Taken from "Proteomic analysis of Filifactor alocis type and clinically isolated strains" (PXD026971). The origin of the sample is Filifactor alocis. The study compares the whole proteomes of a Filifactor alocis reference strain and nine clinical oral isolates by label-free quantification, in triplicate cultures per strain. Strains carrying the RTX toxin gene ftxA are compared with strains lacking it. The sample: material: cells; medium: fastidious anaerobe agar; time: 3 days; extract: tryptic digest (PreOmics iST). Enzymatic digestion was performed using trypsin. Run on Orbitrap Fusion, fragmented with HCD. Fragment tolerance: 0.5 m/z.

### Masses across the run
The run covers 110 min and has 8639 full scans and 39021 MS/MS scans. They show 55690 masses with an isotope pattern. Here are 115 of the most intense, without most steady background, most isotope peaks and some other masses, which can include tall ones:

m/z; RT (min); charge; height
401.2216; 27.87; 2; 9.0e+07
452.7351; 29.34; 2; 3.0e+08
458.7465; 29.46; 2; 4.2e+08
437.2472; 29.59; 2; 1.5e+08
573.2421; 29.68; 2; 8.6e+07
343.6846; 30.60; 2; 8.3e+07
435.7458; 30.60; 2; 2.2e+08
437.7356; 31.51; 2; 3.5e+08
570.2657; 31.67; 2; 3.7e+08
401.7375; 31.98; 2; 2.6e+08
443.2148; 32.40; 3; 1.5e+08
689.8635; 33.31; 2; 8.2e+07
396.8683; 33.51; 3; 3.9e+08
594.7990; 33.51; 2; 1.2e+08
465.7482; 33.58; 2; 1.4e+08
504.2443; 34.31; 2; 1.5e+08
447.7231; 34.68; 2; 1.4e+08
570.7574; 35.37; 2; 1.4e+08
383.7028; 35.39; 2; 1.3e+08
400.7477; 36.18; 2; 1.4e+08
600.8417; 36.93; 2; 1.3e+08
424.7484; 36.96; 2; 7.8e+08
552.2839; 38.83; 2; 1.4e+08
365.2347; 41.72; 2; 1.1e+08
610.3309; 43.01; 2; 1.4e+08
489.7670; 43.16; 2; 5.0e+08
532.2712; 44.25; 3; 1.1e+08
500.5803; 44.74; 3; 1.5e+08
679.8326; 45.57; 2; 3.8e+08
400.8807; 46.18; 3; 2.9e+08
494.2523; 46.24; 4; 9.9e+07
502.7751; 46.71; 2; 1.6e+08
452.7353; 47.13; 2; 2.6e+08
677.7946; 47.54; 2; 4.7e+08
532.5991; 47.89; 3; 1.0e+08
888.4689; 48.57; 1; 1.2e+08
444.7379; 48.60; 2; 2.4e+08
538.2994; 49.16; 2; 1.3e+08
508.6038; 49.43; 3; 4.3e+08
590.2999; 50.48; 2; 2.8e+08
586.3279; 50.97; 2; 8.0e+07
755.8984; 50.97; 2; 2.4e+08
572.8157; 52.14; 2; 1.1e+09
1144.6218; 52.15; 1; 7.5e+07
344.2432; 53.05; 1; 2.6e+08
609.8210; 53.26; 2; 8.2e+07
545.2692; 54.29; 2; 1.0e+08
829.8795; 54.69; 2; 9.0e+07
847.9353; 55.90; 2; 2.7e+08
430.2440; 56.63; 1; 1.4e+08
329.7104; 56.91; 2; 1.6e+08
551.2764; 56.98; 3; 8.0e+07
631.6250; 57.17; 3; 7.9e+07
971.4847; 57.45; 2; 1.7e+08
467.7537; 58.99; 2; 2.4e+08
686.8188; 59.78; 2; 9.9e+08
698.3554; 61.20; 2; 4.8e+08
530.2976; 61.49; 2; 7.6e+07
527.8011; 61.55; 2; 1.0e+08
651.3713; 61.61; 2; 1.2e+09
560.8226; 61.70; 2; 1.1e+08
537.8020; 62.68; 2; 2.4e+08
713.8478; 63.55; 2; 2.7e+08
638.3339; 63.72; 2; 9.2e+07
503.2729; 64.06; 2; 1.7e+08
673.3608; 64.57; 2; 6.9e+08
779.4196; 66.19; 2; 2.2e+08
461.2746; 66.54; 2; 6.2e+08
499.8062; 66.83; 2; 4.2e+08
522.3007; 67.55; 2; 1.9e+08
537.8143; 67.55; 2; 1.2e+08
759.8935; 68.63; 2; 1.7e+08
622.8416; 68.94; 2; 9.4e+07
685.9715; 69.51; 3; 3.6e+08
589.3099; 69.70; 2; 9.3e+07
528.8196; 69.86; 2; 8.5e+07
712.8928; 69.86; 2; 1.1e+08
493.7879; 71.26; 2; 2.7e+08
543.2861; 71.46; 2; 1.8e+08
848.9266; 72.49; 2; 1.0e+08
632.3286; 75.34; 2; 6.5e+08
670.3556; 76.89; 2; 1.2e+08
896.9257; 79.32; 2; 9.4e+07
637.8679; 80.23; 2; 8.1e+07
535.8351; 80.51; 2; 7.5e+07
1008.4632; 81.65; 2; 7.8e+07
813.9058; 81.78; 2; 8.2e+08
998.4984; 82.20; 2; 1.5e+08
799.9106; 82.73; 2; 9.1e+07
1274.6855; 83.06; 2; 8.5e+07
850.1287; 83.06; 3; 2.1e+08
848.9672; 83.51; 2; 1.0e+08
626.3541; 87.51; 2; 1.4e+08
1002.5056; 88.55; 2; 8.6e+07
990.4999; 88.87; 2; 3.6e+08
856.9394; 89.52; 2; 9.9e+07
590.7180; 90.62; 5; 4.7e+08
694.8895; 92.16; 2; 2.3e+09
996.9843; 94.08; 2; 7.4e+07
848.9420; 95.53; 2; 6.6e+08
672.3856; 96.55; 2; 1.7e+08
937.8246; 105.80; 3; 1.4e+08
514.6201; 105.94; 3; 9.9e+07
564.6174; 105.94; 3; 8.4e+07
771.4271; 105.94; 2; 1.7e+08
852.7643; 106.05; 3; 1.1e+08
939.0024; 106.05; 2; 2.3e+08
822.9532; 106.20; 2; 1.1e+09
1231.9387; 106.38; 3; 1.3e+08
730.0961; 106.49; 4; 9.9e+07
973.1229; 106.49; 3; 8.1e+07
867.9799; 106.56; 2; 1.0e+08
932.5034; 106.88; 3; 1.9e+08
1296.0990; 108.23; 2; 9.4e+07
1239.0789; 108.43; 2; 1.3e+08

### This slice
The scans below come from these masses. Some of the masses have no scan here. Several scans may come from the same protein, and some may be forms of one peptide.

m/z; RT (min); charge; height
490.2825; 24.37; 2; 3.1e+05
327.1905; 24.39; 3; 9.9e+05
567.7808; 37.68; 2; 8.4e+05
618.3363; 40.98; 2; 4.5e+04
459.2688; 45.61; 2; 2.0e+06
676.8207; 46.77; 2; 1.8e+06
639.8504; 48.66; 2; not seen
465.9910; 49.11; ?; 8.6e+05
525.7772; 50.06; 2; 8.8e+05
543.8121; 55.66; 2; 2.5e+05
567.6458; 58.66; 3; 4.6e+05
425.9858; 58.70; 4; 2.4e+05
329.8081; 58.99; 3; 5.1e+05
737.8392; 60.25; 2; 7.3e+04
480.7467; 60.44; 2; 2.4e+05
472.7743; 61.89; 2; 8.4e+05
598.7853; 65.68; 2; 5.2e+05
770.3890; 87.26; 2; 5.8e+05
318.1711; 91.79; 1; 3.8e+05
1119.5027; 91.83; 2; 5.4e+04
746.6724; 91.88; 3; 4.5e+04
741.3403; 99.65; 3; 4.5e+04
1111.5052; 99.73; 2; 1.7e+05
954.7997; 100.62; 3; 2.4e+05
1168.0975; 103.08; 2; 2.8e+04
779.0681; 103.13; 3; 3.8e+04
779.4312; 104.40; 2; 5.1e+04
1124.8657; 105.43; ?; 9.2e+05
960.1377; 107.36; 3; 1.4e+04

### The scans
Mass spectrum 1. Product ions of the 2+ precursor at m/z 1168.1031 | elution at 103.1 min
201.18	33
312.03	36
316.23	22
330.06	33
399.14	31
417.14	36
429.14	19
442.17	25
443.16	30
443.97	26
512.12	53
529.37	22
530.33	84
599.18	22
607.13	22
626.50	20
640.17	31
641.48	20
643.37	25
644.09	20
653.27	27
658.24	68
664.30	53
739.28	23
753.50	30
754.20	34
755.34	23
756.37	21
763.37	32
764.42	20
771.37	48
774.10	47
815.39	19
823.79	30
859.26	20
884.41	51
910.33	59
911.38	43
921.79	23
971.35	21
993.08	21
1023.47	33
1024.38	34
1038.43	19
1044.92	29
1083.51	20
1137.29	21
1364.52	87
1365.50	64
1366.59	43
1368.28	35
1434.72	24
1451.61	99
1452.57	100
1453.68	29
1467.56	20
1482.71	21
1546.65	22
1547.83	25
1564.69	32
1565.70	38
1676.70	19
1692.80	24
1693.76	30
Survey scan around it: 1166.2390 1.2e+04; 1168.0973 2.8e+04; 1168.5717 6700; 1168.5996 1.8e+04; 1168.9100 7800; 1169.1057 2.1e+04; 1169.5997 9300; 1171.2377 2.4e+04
Peptide: ISEAEIQISPMILFVGDNSSGK
Estimated confidence: fairly confident
Runners-up: none found
Source protein: Endonuclease GajA/Old nuclease/RecF-like AAA domain-containing protein (HMPREF0389_01439, D6GTK1)
Identified fragments:
201.18,b(2)
312.03,b(3)-H2O
330.06,b(3)
512.12,b(5)-H2O
530.33,b(5)
607.13,y(6)
643.37,b(6)
664.30,y(7)
753.50,b(7)-H2O
754.20,b(7)-NH3
763.37,y(8)
764.42,y(8) isotope
771.37,b(7)
884.41,b(8)
910.33,y(9)
911.38,y(9) isotope
971.35,b(9)
1023.47,y(10)
1364.52,y(13)
1365.50,y(13) isotope
1434.72,y(14)-NH3
1451.61,y(14)
1452.57,y(14) isotope
1546.65,y(15)-H2O
1547.83,y(15)-NH3
1564.69,y(15)
1565.70,y(15) isotope
1692.80,y(16)
1693.76,y(16) isotope

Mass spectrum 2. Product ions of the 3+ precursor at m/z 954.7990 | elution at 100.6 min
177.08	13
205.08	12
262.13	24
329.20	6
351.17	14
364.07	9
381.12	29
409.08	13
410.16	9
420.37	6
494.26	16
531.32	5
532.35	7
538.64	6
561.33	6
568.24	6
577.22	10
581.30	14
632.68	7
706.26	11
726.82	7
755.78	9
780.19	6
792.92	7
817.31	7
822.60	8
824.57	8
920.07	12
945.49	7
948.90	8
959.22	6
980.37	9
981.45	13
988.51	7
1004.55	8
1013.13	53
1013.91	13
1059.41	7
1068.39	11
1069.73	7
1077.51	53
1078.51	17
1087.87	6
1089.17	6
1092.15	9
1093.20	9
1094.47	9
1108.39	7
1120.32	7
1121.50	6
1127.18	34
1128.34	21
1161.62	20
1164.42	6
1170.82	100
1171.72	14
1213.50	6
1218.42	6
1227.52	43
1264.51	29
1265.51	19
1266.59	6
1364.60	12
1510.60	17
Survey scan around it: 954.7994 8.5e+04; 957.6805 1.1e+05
Peptide: no peptide assigned

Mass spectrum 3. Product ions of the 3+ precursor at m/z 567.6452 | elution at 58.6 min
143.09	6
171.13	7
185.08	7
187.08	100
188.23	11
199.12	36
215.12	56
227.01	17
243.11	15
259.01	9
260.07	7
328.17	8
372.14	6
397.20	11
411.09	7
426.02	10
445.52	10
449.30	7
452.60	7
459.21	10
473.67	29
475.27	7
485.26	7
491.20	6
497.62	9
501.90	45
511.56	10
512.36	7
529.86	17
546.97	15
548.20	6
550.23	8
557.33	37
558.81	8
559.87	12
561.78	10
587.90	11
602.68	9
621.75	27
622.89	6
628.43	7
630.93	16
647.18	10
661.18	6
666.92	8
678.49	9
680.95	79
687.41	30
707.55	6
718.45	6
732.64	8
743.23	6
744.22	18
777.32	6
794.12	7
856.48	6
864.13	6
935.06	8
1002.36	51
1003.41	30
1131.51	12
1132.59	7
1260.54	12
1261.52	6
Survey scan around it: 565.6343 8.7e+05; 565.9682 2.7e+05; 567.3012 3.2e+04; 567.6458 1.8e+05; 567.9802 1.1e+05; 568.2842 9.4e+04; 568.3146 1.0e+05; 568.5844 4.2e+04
Peptide: TLIIEEPEEHLHLK
Estimated confidence: confident
Runners-up: none found
Source protein: Endonuclease GajA/Old nuclease/RecF-like AAA domain-containing protein (HMPREF0389_01439, D6GTK1)
Identified fragments:
187.08,a(2)
199.12,y(3)++
215.12,b(2)
243.11,y(2)-NH3
328.17,b(3)
397.20,y(3)
501.90,y(8)++
557.33,y(9)-H2O++
561.78,precursor-H2O+++
621.75,y(10)-H2O++
630.93,y(10)++
678.49,y(11)-H2O++
687.41,y(11)++
744.22,y(12)++
1002.36,y(8)
1003.41,y(8) isotope
1131.51,y(9)
1132.59,y(9) isotope
1260.54,y(10)
1261.52,y(10) isotope

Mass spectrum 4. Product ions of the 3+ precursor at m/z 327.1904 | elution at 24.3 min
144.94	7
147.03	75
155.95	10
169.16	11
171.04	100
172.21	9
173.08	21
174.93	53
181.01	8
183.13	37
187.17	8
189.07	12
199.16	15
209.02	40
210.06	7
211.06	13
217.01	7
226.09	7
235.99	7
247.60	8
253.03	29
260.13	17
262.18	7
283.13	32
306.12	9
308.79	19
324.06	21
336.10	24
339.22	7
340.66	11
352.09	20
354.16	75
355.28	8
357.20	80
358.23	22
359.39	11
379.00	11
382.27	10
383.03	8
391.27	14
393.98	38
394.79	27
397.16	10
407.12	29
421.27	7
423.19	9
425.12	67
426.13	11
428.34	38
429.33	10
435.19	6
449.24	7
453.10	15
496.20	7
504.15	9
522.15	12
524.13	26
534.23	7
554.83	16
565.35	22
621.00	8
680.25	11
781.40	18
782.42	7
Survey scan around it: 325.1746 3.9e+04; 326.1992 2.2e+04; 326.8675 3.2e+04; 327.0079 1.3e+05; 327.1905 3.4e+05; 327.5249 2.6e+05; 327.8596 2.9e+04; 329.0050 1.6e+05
Peptide: VVTDHAPIK
Estimated confidence: confident
Runners-up: none found
Source protein: Endonuclease GajA/Old nuclease/RecF-like AAA domain-containing protein (HMPREF0389_01439, D6GTK1)
Identified fragments:
147.03,y(1)
171.04,a(2)
181.01,b(2)-H2O
199.16,b(2)
260.13,y(2)
283.13,y(5)++
339.22,y(3)-H2O
340.66,y(6)++
357.20,y(3)
358.23,y(3) isotope
391.27,y(7)++
397.16,b(4)-H2O
428.34,y(4)
429.33,y(4) isotope
534.23,b(5)-H2O
565.35,y(5)
680.25,y(6)
781.40,y(7)
782.42,y(7) isotope

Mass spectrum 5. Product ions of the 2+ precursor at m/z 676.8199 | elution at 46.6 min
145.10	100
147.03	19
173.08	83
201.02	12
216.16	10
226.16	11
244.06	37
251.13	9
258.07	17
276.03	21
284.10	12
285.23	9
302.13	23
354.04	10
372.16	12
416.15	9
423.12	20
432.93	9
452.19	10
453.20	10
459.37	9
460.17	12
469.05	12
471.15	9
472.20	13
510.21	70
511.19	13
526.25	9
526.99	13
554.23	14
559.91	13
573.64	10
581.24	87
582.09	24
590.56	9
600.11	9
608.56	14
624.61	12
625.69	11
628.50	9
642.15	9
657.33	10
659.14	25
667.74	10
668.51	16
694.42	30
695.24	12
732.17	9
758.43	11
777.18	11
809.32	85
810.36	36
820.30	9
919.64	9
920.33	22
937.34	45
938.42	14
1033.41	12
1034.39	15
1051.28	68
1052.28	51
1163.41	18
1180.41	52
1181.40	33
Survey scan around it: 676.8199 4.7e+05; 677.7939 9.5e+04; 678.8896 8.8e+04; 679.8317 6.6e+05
Peptide: TAENQDIASFEK
Estimated confidence: confident
Runners-up: none found
Source protein: DNA gyrase subunit A (gyrA, D6GSU6)
Identified fragments:
145.10,a(2)
147.03,y(1)
173.08,b(2)
258.07,y(2)-H2O
276.03,y(2)
284.10,b(3)-H2O
302.13,b(3)
416.15,b(4)
423.12,y(3)
510.21,y(4)
511.19,y(4) isotope
526.25,y(9)++ or b(5)-H2O
581.24,y(5)
582.09,y(5) isotope
642.15,b(6)-NH3
659.14,b(6)
667.74,precursor-H2O++
694.42,y(6)
695.24,y(6) isotope
809.32,y(7)
810.36,y(7) isotope
920.33,y(8)-NH3
937.34,y(8)
938.42,y(8) isotope
1033.41,y(9)-H2O
1034.39,y(9)-NH3
1051.28,y(9)
1052.28,y(9) isotope
1163.41,y(10)-NH3
1180.41,y(10)
1181.40,y(10) isotope

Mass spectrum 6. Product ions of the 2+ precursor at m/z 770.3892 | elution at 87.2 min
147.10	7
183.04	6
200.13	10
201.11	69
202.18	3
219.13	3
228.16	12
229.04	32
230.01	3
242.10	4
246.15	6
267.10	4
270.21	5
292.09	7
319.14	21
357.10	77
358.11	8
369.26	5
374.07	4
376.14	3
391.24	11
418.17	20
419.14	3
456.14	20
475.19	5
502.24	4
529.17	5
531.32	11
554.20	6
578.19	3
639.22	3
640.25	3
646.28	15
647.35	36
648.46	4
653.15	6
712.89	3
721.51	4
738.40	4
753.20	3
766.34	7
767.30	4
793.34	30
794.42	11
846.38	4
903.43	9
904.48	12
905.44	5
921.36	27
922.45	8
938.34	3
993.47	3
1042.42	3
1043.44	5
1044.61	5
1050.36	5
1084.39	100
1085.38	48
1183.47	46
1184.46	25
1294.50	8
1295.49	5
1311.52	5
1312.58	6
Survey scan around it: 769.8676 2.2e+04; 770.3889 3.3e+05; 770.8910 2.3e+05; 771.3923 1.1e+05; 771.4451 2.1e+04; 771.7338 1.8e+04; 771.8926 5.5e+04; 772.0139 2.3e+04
Peptide: DIQVYQFDIVGDK
Estimated confidence: confident
Runners-up: none found
Source protein: Endonuclease GajA/Old nuclease/RecF-like AAA domain-containing protein (HMPREF0389_01439, D6GTK1)
Identified fragments:
147.10,y(1)
201.11,a(2)
229.04,b(2)
319.14,y(3)
357.10,b(3)
358.11,b(3) isotope
418.17,y(4)
419.14,y(4) isotope
456.14,b(4)
531.32,y(5)
646.28,y(6)
647.35,y(11)-H2O++
712.89,y(12)++
793.34,y(7)
794.42,y(7) isotope
903.43,y(8)-H2O
921.36,y(8)
922.45,y(8) isotope
1084.39,y(9)
1085.38,y(9) isotope
1183.47,y(10)
1184.46,y(10) isotope
1294.50,y(11)-NH3
1295.49,y(11)-NH3 isotope
1311.52,y(11)

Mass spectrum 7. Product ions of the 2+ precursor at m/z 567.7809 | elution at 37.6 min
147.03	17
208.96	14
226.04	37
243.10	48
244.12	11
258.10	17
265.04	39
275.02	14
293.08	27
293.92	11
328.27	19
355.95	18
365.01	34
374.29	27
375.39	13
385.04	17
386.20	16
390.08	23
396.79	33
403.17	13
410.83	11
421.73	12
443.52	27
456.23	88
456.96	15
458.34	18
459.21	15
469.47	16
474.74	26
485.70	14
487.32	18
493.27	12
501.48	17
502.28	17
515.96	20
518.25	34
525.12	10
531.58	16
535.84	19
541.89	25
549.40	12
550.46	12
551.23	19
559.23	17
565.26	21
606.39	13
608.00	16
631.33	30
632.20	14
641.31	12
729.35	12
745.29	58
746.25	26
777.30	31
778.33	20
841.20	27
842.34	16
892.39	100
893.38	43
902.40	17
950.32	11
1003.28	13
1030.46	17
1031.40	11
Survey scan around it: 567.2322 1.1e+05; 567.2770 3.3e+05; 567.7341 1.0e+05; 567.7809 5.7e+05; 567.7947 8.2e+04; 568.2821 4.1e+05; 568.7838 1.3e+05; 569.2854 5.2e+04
Peptide: NQFNLDQQK
Estimated confidence: confident
Runners-up: none found
Source protein: Endonuclease GajA/Old nuclease/RecF-like AAA domain-containing protein (HMPREF0389_01439, D6GTK1)
Identified fragments:
147.03,y(1)
226.04,b(2)-NH3
243.10,b(2)
258.10,y(2)-NH3
275.02,y(2)
390.08,b(3)
403.17,y(3)
518.25,y(4)
631.33,y(5)
632.20,y(5) isotope
745.29,y(6)
746.25,y(6) isotope
892.39,y(7)
893.38,y(7) isotope

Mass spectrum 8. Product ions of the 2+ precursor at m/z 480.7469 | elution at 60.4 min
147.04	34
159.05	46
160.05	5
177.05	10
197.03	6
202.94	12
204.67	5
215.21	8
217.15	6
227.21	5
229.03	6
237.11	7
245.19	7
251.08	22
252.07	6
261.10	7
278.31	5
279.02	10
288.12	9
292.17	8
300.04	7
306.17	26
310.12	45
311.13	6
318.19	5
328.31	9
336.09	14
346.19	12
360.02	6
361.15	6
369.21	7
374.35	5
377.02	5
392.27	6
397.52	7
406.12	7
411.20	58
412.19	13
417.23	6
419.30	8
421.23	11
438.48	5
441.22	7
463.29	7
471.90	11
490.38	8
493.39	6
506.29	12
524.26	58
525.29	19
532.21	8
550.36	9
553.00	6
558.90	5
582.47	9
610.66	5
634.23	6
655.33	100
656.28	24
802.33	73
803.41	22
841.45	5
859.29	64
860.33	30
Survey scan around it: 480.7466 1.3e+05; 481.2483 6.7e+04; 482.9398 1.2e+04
Peptide: TGFMLTYK
Estimated confidence: confident
Runners-up: none found
Source protein: Endonuclease GajA/Old nuclease/RecF-like AAA domain-containing protein (HMPREF0389_01439, D6GTK1)
Identified fragments:
147.04,y(1)
159.05,b(2)
288.12,b(3)-H2O
292.17,y(2)-H2O
306.17,b(3)
310.12,y(2)
328.31,y(5)++
411.20,y(3)
412.19,y(3) isotope
421.23,y(7)-H2O++
471.90,precursor-H2O++
506.29,y(4)-H2O
524.26,y(4)
525.29,y(4) isotope
532.21,b(5)-H2O
550.36,b(5)
655.33,y(5)
656.28,y(5) isotope
802.33,y(6)
803.41,y(6) isotope
841.45,y(7)-H2O
859.29,y(7)
860.33,y(7) isotope

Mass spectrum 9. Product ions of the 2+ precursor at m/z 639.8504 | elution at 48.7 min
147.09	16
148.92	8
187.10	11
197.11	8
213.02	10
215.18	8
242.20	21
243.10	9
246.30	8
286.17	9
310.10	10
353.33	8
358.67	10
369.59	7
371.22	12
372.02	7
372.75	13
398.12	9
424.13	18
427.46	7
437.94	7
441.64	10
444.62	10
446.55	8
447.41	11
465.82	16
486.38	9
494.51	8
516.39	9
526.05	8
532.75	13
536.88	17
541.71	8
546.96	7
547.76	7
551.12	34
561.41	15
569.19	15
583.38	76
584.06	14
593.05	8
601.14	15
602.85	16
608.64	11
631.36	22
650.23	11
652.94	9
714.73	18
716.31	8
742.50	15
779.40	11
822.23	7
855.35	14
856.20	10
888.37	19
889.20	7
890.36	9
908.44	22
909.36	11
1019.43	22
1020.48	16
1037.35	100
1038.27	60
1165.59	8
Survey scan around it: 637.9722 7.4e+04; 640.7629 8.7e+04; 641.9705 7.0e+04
Peptide: LKEEELLNYK
Estimated confidence: confident
Runners-up: none found
Source protein: Endonuclease GajA/Old nuclease/RecF-like AAA domain-containing protein (HMPREF0389_01439, D6GTK1)
Identified fragments:
147.09,y(1)
242.20,b(2)
310.10,y(2)
353.33,b(3)-H2O
371.22,b(3)
424.13,y(3)
583.38,y(9)++
650.23,y(5)
742.50,b(6)
779.40,y(6)
855.35,b(7)
890.36,y(7)-H2O
908.44,y(7)
909.36,y(7) isotope
1019.43,y(8)-H2O
1020.48,y(8)-H2O isotope
1037.35,y(8)
1038.27,y(8) isotope
1165.59,y(9)

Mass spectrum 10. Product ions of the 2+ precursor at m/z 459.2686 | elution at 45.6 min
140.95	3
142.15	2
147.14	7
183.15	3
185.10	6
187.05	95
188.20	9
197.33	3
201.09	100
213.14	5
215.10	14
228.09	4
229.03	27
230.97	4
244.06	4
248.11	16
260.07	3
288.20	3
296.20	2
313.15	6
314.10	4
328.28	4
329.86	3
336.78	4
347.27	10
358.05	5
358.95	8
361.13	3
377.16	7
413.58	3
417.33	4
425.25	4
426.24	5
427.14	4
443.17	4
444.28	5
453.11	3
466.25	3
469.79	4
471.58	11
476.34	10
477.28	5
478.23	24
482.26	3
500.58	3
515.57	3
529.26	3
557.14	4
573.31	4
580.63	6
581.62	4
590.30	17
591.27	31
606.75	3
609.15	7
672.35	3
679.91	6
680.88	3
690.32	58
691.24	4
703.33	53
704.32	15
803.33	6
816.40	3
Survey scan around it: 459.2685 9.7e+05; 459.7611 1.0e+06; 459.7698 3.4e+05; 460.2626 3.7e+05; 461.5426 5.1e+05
Peptide: TLINESLK
Estimated confidence: confident
Runners-up: none found
Source protein: Endonuclease GajA/Old nuclease/RecF-like AAA domain-containing protein (HMPREF0389_01439, D6GTK1)
Identified fragments:
147.14,y(1)
187.05,a(2)
215.10,b(2)
328.28,b(3)
347.27,y(3)
425.25,b(4)-NH3
476.34,y(4)
573.31,y(5)-NH3
590.30,y(5)
703.33,y(6)
704.32,y(6) isotope
816.40,y(7)

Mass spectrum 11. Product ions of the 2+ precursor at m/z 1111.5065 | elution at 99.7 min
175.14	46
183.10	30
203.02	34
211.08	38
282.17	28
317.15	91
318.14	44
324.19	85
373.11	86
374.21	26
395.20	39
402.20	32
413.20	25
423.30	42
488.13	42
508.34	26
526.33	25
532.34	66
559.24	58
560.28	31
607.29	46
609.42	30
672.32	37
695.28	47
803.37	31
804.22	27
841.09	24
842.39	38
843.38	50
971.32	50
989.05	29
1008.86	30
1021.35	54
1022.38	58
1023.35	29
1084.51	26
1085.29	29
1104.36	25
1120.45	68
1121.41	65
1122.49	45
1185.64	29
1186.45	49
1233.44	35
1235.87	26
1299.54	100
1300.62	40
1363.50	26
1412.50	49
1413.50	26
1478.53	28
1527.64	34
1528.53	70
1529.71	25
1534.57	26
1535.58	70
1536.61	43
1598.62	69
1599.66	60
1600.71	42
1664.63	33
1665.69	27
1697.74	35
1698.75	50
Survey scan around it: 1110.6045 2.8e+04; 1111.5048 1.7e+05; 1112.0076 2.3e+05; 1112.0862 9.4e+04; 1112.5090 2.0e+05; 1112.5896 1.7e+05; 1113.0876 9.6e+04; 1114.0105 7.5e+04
Peptide: AMNLEEGDEIVSMMIADPEK
Estimated confidence: confident
Runners-up: none found
Source protein: DNA gyrase subunit A (gyrA, D6GSU6)
Identified fragments:
175.14,a(2)
203.02,b(2)
317.15,b(3)
373.11,y(3)
374.21,y(3) isotope
402.20,a(4)
413.20,b(4)-NH3
488.13,y(4)
559.24,y(5) or b(5)
672.32,y(6)
803.37,y(7)
971.32,b(9)-H2O
1021.35,y(9)
1084.51,b(10)-H2O
1085.29,b(10)-NH3
1120.45,y(10)
1233.44,y(11)
1534.57,y(14)

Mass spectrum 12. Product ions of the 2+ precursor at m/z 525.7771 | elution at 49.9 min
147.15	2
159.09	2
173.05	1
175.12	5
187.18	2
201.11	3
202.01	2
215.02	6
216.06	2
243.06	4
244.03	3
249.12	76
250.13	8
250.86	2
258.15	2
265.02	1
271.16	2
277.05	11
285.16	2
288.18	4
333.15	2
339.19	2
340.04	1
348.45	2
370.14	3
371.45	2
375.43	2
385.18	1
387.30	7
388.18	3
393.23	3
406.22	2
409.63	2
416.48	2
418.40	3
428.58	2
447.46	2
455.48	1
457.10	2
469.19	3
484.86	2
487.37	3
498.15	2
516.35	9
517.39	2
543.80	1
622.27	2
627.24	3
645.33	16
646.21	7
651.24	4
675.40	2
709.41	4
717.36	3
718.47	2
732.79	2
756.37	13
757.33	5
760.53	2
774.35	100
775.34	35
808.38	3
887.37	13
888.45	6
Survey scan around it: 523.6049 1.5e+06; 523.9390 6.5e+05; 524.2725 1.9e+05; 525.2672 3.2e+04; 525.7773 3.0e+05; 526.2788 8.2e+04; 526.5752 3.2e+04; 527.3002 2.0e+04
Peptide: YIEEEVIR
Estimated confidence: confident
Runners-up: none found
Source protein: Endonuclease GajA/Old nuclease/RecF-like AAA domain-containing protein (HMPREF0389_01439, D6GTK1)
Identified fragments:
175.12,y(1)
249.12,a(2)
277.05,b(2)
288.18,y(2)
370.14,y(3)-NH3
387.30,y(3)
516.35,y(4)
517.39,y(4) isotope
627.24,y(5)-H2O
645.33,y(5)
756.37,y(6)-H2O
774.35,y(6)
775.34,y(6) isotope
887.37,y(7)
888.45,y(7) isotope

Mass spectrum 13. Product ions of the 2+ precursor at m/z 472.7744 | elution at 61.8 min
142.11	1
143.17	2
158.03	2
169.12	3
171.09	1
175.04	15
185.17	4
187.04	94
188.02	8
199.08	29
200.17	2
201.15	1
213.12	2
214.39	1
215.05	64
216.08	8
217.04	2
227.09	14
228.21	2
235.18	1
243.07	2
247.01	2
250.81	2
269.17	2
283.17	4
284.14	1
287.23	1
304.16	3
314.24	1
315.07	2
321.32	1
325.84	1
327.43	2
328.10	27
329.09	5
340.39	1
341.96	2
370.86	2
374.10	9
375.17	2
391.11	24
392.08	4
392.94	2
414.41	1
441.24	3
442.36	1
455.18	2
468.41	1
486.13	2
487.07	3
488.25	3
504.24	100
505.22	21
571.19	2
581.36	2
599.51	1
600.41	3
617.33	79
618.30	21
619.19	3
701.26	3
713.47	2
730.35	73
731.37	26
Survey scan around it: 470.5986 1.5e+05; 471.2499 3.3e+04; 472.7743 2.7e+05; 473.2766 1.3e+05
Peptide: DVLIISER
Estimated confidence: confident
Runners-up: none found
Source protein: DNA gyrase subunit A (gyrA, D6GSU6)
Identified fragments:
175.04,y(1)
187.04,a(2)
215.05,b(2)
304.16,y(2)
328.10,b(3)
374.10,y(3)-NH3
375.17,y(3)-NH3 isotope
391.11,y(3)
392.08,y(3) isotope
441.24,b(4)
486.13,y(4)-H2O
504.24,y(4)
505.22,y(4) isotope
617.33,y(5)
618.30,y(5) isotope
713.47,y(6)-NH3
730.35,y(6)
731.37,y(6) isotope

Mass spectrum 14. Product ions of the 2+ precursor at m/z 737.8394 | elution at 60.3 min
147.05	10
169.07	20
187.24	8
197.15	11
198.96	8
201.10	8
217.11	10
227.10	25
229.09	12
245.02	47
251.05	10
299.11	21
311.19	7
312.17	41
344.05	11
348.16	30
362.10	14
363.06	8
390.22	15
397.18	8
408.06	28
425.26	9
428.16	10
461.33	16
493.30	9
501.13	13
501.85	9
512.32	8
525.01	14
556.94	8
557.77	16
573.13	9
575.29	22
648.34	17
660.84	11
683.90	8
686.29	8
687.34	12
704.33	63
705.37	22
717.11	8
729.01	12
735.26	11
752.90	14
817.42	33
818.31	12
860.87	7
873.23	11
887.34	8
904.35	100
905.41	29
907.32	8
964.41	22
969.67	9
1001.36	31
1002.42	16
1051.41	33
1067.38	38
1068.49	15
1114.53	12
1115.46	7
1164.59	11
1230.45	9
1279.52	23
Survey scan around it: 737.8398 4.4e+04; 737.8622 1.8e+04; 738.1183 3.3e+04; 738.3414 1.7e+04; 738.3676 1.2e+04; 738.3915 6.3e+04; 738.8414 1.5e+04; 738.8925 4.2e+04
Peptide: EDYYSIENINSK
Estimated confidence: confident
Runners-up: none found
Source protein: serine-type D-Ala-D-Ala carboxypeptidase (HMPREF0389_00485, D6GSC8)
Identified fragments:
147.05,y(1)
217.11,a(2) or y(2)-NH3
227.10,b(2)-H2O
245.02,b(2)
348.16,y(3)
408.06,b(3)
461.33,y(4)
575.29,y(5)
686.29,y(6)-H2O
687.34,y(6)-NH3
704.33,y(6)
705.37,y(6) isotope
729.01,precursor-H2O++
817.42,y(7)
818.31,y(7) isotope
904.35,y(8)
905.41,y(8) isotope
1067.38,y(9)
1068.49,y(9) isotope
1230.45,y(10)

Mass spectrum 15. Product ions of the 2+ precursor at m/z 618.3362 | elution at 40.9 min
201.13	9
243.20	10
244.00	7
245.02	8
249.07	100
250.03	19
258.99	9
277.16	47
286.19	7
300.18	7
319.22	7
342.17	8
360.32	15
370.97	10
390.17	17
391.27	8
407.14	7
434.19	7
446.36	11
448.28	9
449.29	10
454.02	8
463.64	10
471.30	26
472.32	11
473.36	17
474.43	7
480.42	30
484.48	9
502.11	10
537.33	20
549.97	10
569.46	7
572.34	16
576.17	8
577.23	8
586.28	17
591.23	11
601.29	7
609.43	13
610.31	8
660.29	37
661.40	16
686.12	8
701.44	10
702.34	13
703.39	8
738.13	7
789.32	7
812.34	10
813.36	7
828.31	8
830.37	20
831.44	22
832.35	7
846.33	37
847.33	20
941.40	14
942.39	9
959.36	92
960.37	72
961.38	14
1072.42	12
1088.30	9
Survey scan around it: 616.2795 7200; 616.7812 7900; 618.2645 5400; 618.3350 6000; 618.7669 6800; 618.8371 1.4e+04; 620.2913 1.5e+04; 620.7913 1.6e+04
Relative to scan 12, the neutral mass is about 185.12 Da heavier. Recurring here: that scan's b(2). Moved by the same mass: that scan's y(1) to 360.32 (y(3) here), y(2) to 473.36 (y(4) here), y(3) to 572.34 (y(5) here), y(4) to 701.44 (y(6) here), y(5) to 830.37 (y(7) here).
Peptide: YIEEEVIRGK
Estimated confidence: confident
Runners-up: none found
Source protein: Endonuclease GajA/Old nuclease/RecF-like AAA domain-containing protein (HMPREF0389_01439, D6GTK1)
Identified fragments:
249.07,a(2)
258.99,b(2)-H2O
277.16,b(2)
342.17,y(3)-H2O or y(6)-H2O++
360.32,y(3)
473.36,y(4)
480.42,y(8)++
572.34,y(5)
609.43,precursor-H2O++
701.44,y(6)
812.34,y(7)-H2O
830.37,y(7)
941.40,y(8)-H2O
942.39,y(8)-H2O isotope
959.36,y(8)
1072.42,y(9) or b(9)-NH3

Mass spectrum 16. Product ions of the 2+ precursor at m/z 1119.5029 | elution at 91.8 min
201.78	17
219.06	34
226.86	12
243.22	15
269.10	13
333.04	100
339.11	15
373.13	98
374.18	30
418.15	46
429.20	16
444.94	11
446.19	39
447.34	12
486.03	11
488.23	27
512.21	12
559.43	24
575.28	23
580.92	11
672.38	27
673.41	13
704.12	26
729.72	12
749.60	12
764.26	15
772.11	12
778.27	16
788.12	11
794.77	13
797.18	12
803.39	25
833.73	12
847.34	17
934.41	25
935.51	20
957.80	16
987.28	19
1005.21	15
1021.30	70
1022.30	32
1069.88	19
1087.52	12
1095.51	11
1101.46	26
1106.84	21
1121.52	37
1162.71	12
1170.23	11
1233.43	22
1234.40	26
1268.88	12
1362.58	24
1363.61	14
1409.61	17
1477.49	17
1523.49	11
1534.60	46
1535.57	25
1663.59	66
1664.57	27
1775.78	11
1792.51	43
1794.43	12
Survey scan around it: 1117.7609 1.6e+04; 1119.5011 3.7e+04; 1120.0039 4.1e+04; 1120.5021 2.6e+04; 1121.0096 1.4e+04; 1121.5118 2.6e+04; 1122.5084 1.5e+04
Relative to scan 11, the neutral mass is about 15.99 Da heavier. Shared peaks include scan 11's y(3), y(4), y(6), y(7), y(9), y(11) and y(14). Shifted by that mass: scan 11's b(2) to 219.06, b(3) to 333.04.
Peptide: AM[Oxidation]NLEEGDEIVSMMIADPEK
Estimated confidence: confident
Runners-up: none found
Source protein: DNA gyrase subunit A (gyrA, D6GSU6)
Identified fragments:
219.06,b(2)
333.04,b(3)
373.13,y(3)
374.18,y(3) isotope
418.15,a(4)
429.20,b(4)-NH3
446.19,b(4)
447.34,b(4) isotope
488.23,y(4)
559.43,y(5)
575.28,b(5)
672.38,y(6)
673.41,y(6) isotope
704.12,b(6)
803.39,y(7)
934.41,y(8)
987.28,b(9)-H2O
1005.21,b(9)
1021.30,y(9)
1022.30,y(9) isotope
1101.46,b(10)-NH3
1233.43,y(11)
1362.58,y(12)
1363.61,y(12) isotope
1477.49,y(13)
1534.60,y(14)
1535.57,y(14) isotope
1663.59,y(15)
1664.57,y(15) isotope
1775.78,y(16)-NH3
1792.51,y(16)

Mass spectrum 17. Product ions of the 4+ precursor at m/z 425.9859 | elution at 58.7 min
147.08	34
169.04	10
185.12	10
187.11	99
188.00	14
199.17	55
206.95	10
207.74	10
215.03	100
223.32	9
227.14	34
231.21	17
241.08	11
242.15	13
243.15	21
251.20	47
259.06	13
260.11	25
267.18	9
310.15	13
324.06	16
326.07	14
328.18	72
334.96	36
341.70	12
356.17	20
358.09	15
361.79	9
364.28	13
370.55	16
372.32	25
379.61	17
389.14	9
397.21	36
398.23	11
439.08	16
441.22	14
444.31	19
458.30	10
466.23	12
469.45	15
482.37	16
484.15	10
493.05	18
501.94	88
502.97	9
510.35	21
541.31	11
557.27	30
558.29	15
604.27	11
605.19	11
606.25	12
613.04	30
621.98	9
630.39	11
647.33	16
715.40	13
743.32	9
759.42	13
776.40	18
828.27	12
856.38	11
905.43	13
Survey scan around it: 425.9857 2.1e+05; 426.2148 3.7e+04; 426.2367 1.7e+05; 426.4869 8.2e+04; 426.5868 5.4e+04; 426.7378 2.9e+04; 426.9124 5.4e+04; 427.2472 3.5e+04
The same neutral mass as scan 3, at another charge and at about the same time. Shared peaks include scan 3's b(2), b(3), y(3), y(3)++ and y(8)++.
Peptide: TLIIEEPEEHLHLK
Estimated confidence: confident
Runners-up: none found
Source protein: Endonuclease GajA/Old nuclease/RecF-like AAA domain-containing protein (HMPREF0389_01439, D6GTK1)
Identified fragments:
147.08,y(1)
187.11,a(2)
199.17,y(3)++
215.03,b(2)
242.15,y(2)-H2O
243.15,y(2)-NH3
260.11,y(2)
310.15,b(3)-H2O
328.18,b(3)
334.96,y(8)+++
397.21,y(3)
398.23,y(3) isotope
441.22,b(4)
501.94,y(8)++
510.35,y(4)
647.33,y(5)
759.42,y(6)-NH3
776.40,y(6)
905.43,y(7)

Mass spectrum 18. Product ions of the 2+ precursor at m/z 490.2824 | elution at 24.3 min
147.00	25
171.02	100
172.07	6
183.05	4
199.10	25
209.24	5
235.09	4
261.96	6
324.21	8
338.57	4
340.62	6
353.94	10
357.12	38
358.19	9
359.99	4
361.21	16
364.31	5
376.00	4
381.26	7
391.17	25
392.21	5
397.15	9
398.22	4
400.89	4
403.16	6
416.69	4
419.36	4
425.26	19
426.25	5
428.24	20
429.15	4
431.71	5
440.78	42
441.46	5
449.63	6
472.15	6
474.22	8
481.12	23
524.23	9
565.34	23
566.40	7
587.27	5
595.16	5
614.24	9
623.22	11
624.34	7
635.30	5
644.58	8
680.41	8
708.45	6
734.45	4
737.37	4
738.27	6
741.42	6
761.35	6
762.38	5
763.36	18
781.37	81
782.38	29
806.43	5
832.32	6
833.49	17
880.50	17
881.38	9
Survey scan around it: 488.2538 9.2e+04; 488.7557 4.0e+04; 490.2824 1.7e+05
Same neutral mass as scan 4, in a different charge state and at about the same time. The peaks in common include scan 4's b(2), y(1), y(3), y(4), y(5), y(6), y(7) and y(7)++.
Peptide: VVTDHAPIK
Estimated confidence: confident
Runners-up: none found
Source protein: Endonuclease GajA/Old nuclease/RecF-like AAA domain-containing protein (HMPREF0389_01439, D6GTK1)
Identified fragments:
147.00,y(1)
171.02,a(2)
199.10,b(2)
357.12,y(3)
358.19,y(3) isotope
391.17,y(7)++
397.15,b(4)-H2O
428.24,y(4)
429.15,y(4) isotope
440.78,y(8)++
481.12,precursor-H2O++
524.23,a(5)
565.34,y(5)
566.40,y(5) isotope
623.22,b(6)
680.41,y(6)
763.36,y(7)-H2O
781.37,y(7)
782.38,y(7) isotope
833.49,b(8)
880.50,y(8)
881.38,y(8) isotope

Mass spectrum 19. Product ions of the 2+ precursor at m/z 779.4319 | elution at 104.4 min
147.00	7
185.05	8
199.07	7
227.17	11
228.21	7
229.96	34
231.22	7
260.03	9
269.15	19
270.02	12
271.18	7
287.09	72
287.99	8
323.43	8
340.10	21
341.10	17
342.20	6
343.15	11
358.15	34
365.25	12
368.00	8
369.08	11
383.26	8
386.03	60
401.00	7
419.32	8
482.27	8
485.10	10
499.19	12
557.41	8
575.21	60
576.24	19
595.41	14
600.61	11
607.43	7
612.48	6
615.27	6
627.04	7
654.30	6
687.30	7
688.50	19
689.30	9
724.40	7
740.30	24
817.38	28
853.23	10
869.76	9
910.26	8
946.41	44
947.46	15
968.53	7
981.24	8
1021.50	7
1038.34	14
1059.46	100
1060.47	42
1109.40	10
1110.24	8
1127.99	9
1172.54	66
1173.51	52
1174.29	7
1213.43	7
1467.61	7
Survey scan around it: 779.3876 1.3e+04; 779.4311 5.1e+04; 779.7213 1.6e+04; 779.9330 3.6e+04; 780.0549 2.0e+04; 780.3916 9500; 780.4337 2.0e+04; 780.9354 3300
Peptide: DNGVILEELPIFAK
Estimated confidence: confident
Runners-up: none found
Source protein: serine-type D-Ala-D-Ala carboxypeptidase (HMPREF0389_00485, D6GSC8)
Identified fragments:
147.00,y(1)
229.96,b(2)
287.09,b(3)
358.15,a(4)
365.25,y(3)
368.00,b(4)-H2O
369.08,b(4)-NH3
386.03,b(4)
499.19,b(5)
575.21,y(5)
576.24,y(5) isotope
688.50,y(6)
689.30,y(6) isotope
724.40,b(7)-NH3
817.38,y(7)
853.23,b(8)-NH3
946.41,y(8)
947.46,y(8) isotope
1059.46,y(9)
1060.47,y(9) isotope
1172.54,y(10)
1173.51,y(10) isotope

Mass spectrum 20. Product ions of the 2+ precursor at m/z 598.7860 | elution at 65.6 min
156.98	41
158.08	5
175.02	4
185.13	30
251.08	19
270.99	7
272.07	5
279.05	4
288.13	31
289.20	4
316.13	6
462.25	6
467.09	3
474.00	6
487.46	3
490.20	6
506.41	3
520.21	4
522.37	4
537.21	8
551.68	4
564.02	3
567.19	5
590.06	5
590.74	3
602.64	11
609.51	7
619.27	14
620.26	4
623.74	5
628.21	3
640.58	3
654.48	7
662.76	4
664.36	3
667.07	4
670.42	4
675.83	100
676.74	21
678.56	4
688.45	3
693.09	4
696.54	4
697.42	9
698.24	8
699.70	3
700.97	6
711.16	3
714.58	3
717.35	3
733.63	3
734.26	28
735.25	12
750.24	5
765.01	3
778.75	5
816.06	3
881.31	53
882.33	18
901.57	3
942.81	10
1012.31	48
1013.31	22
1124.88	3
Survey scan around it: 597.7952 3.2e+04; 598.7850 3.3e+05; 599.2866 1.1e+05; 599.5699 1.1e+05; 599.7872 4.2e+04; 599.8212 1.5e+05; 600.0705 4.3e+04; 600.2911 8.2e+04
Peptide: AIMFDESDIR
Estimated confidence: confident
Runners-up: none found
Source protein: DNA gyrase subunit A (gyrA, D6GSU6)
Identified fragments:
156.98,a(2)
175.02,y(1)
185.13,b(2)
288.13,y(2) or a(3)
316.13,b(3)
490.20,y(4)
619.27,y(5)
620.26,y(5) isotope
734.26,y(6)
735.25,y(6) isotope
881.31,y(7)
882.33,y(7) isotope
1012.31,y(8)
1013.31,y(8) isotope

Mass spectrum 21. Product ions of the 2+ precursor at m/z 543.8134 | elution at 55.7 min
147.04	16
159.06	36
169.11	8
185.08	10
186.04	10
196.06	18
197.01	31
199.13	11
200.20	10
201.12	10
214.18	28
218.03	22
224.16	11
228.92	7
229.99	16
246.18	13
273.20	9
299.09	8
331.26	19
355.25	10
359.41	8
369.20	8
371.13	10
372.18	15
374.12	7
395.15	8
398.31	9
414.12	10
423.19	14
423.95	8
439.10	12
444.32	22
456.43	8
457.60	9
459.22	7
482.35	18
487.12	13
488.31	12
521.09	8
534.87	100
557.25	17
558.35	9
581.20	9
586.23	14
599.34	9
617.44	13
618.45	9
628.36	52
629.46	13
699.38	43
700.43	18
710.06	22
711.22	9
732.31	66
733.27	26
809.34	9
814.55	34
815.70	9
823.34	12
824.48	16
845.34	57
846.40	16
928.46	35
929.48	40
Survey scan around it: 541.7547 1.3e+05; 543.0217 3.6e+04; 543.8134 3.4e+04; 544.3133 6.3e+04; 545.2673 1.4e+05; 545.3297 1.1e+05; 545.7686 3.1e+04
Peptide: SANDAAILLAK
Estimated confidence: confident
Runners-up: none found
Source protein: serine-type D-Ala-D-Ala carboxypeptidase (HMPREF0389_00485, D6GSC8)
Identified fragments:
147.04,y(1)
159.06,b(2)
201.12,y(2)-NH3
218.03,y(2)
273.20,b(3)
331.26,y(3)
371.13,b(4)-NH3
444.32,y(4)
459.22,b(5)
534.87,precursor-H2O++
557.25,y(5)
628.36,y(6)
629.46,y(6) isotope
699.38,y(7)
700.43,y(7) isotope
814.55,y(8)
815.70,y(8) isotope
928.46,y(9)

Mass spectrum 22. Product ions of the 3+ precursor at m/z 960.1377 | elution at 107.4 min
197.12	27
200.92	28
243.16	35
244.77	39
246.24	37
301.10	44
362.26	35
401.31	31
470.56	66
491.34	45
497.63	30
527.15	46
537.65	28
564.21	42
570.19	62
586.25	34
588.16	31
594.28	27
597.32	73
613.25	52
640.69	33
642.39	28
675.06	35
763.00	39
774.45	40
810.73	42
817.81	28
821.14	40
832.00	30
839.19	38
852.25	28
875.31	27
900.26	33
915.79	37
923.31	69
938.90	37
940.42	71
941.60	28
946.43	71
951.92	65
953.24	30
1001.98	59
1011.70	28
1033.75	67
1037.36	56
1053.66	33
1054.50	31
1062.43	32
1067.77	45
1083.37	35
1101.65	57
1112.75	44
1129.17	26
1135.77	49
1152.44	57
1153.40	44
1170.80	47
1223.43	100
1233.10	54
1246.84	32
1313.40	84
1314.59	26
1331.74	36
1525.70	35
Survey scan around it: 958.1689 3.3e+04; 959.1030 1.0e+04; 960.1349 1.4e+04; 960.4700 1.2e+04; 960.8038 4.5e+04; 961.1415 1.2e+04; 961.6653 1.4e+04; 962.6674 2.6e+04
Peptide: PVIQFLNQIVAMGDEADNEYDDIIR
Estimated confidence: fairly confident
Runners-up: none found
Source protein: Endonuclease GajA/Old nuclease/RecF-like AAA domain-containing protein (HMPREF0389_01439, D6GTK1)
Identified fragments:
197.12,b(2)
200.92,y(3)++
401.31,y(3)
763.00,y(13)++
923.31,y(7)
940.42,b(8)
941.60,b(8) isotope
1037.36,y(8)
1152.44,y(9)
1153.40,y(9) isotope
1223.43,y(10)

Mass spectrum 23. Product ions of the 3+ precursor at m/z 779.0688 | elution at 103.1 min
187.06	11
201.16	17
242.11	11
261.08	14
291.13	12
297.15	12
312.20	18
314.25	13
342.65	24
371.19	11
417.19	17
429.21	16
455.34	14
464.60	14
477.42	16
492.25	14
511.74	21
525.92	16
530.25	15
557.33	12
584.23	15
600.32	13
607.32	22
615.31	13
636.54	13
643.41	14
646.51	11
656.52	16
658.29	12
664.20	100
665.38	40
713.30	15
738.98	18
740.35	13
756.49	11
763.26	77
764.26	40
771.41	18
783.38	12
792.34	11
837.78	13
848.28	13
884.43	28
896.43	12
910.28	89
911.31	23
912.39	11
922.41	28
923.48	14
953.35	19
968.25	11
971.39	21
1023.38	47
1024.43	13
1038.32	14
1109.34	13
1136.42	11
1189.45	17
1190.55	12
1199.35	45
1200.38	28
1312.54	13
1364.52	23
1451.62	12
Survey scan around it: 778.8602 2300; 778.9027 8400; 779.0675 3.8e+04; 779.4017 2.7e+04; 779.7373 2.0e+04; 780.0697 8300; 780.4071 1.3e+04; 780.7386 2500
Same neutral mass as scan 1, at another charge and at about the same time. Recurring here: scan 1's b(9), y(6), y(7), y(8), y(9), y(10), y(13) and y(14).
Peptide: ISEAEIQISPMILFVGDNSSGK
Estimated confidence: confident
Runners-up: none found
Source protein: Endonuclease GajA/Old nuclease/RecF-like AAA domain-containing protein (HMPREF0389_01439, D6GTK1)
Identified fragments:
187.06,y(2)-NH3
201.16,b(2) or b(4)++
291.13,y(3)
492.25,y(5)
530.25,b(5)
600.32,b(11)++
607.32,y(6)
643.41,b(6)
664.20,y(7)
665.38,y(7) isotope
713.30,b(13)++
763.26,y(8)
764.26,y(8) isotope
771.41,b(7)
783.38,y(15)++
884.43,b(8)
910.28,y(9)
911.31,y(9) isotope
922.41,b(17)++
953.35,b(9)-H2O
968.25,y(18)++
971.39,b(9)
1023.38,y(10)
1024.43,y(10) isotope
1136.42,y(11)
1199.35,b(11)
1200.38,b(11) isotope
1312.54,b(12)
1364.52,y(13)
1451.62,y(14)

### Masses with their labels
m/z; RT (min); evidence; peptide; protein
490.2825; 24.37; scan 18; VVTDHAPIK; Endonuclease GajA/Old nuclease/RecF-like AAA domain-containing protein (D6GTK1)
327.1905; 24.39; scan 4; VVTDHAPIK; Endonuclease GajA/Old nuclease/RecF-like AAA domain-containing protein (D6GTK1)
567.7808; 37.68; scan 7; NQFNLDQQK; Endonuclease GajA/Old nuclease/RecF-like AAA domain-containing protein (D6GTK1)
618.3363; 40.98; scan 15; YIEEEVIRGK; Endonuclease GajA/Old nuclease/RecF-like AAA domain-containing protein (D6GTK1)
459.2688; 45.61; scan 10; TLINESLK; Endonuclease GajA/Old nuclease/RecF-like AAA domain-containing protein (D6GTK1)
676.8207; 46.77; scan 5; TAENQDIASFEK; gyrA
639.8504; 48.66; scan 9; LKEEELLNYK; Endonuclease GajA/Old nuclease/RecF-like AAA domain-containing protein (D6GTK1)
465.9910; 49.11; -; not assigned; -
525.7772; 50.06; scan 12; YIEEEVIR; Endonuclease GajA/Old nuclease/RecF-like AAA domain-containing protein (D6GTK1)
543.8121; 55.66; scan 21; SANDAAILLAK; serine-type D-Ala-D-Ala carboxypeptidase (D6GSC8)
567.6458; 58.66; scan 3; TLIIEEPEEHLHLK; Endonuclease GajA/Old nuclease/RecF-like AAA domain-containing protein (D6GTK1)
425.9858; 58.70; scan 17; TLIIEEPEEHLHLK; Endonuclease GajA/Old nuclease/RecF-like AAA domain-containing protein (D6GTK1)
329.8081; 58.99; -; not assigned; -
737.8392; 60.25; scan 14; EDYYSIENINSK; serine-type D-Ala-D-Ala carboxypeptidase (D6GSC8)
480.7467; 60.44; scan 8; TGFMLTYK; Endonuclease GajA/Old nuclease/RecF-like AAA domain-containing protein (D6GTK1)
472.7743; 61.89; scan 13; DVLIISER; gyrA
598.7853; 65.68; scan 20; AIMFDESDIR; gyrA
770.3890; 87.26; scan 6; DIQVYQFDIVGDK; Endonuclease GajA/Old nuclease/RecF-like AAA domain-containing protein (D6GTK1)
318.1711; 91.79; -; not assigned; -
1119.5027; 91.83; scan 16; AM[Oxidation]NLEEGDEIVSMMIADPEK; gyrA
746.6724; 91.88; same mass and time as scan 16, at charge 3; AM[Oxidation]NLEEGDEIVSMMIADPEK; gyrA
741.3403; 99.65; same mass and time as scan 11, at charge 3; AMNLEEGDEIVSMMIADPEK; gyrA
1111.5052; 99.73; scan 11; AMNLEEGDEIVSMMIADPEK; gyrA
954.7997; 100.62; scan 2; not assigned; -
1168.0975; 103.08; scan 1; ISEAEIQISPMILFVGDNSSGK; Endonuclease GajA/Old nuclease/RecF-like AAA domain-containing protein (D6GTK1)
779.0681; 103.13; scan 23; ISEAEIQISPMILFVGDNSSGK; Endonuclease GajA/Old nuclease/RecF-like AAA domain-containing protein (D6GTK1)
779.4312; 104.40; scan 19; DNGVILEELPIFAK; serine-type D-Ala-D-Ala carboxypeptidase (D6GSC8)
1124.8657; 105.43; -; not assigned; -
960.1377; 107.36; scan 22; PVIQFLNQIVAMGDEADNEYDDIIR; Endonuclease GajA/Old nuclease/RecF-like AAA domain-containing protein (D6GTK1)

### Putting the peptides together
- Scans 1, 3, 4, 6, 7, 8, 9, 10, 12, 15, 17, 18, 22 and 23: 11 peptides of Endonuclease GajA/Old nuclease/RecF-like AAA domain-containing protein (HMPREF0389_01439, D6GTK1). These scans cover residues 15-36, 131-139, 193-208, 224-267, 308-321 and 374-396 of its 433 residues.
- Scans 5, 11, 13, 16 and 20: 4 peptides of DNA gyrase subunit A (gyrA, D6GSU6). These scans cover residues 669-678, 689-716 and 793-804 of its 812 residues.
- Scans 14, 19 and 21: 3 peptides of serine-type D-Ala-D-Ala carboxypeptidase (HMPREF0389_00485, D6GSC8). These scans cover residues 123-133, 325-336 and 366-379 of its 443 residues.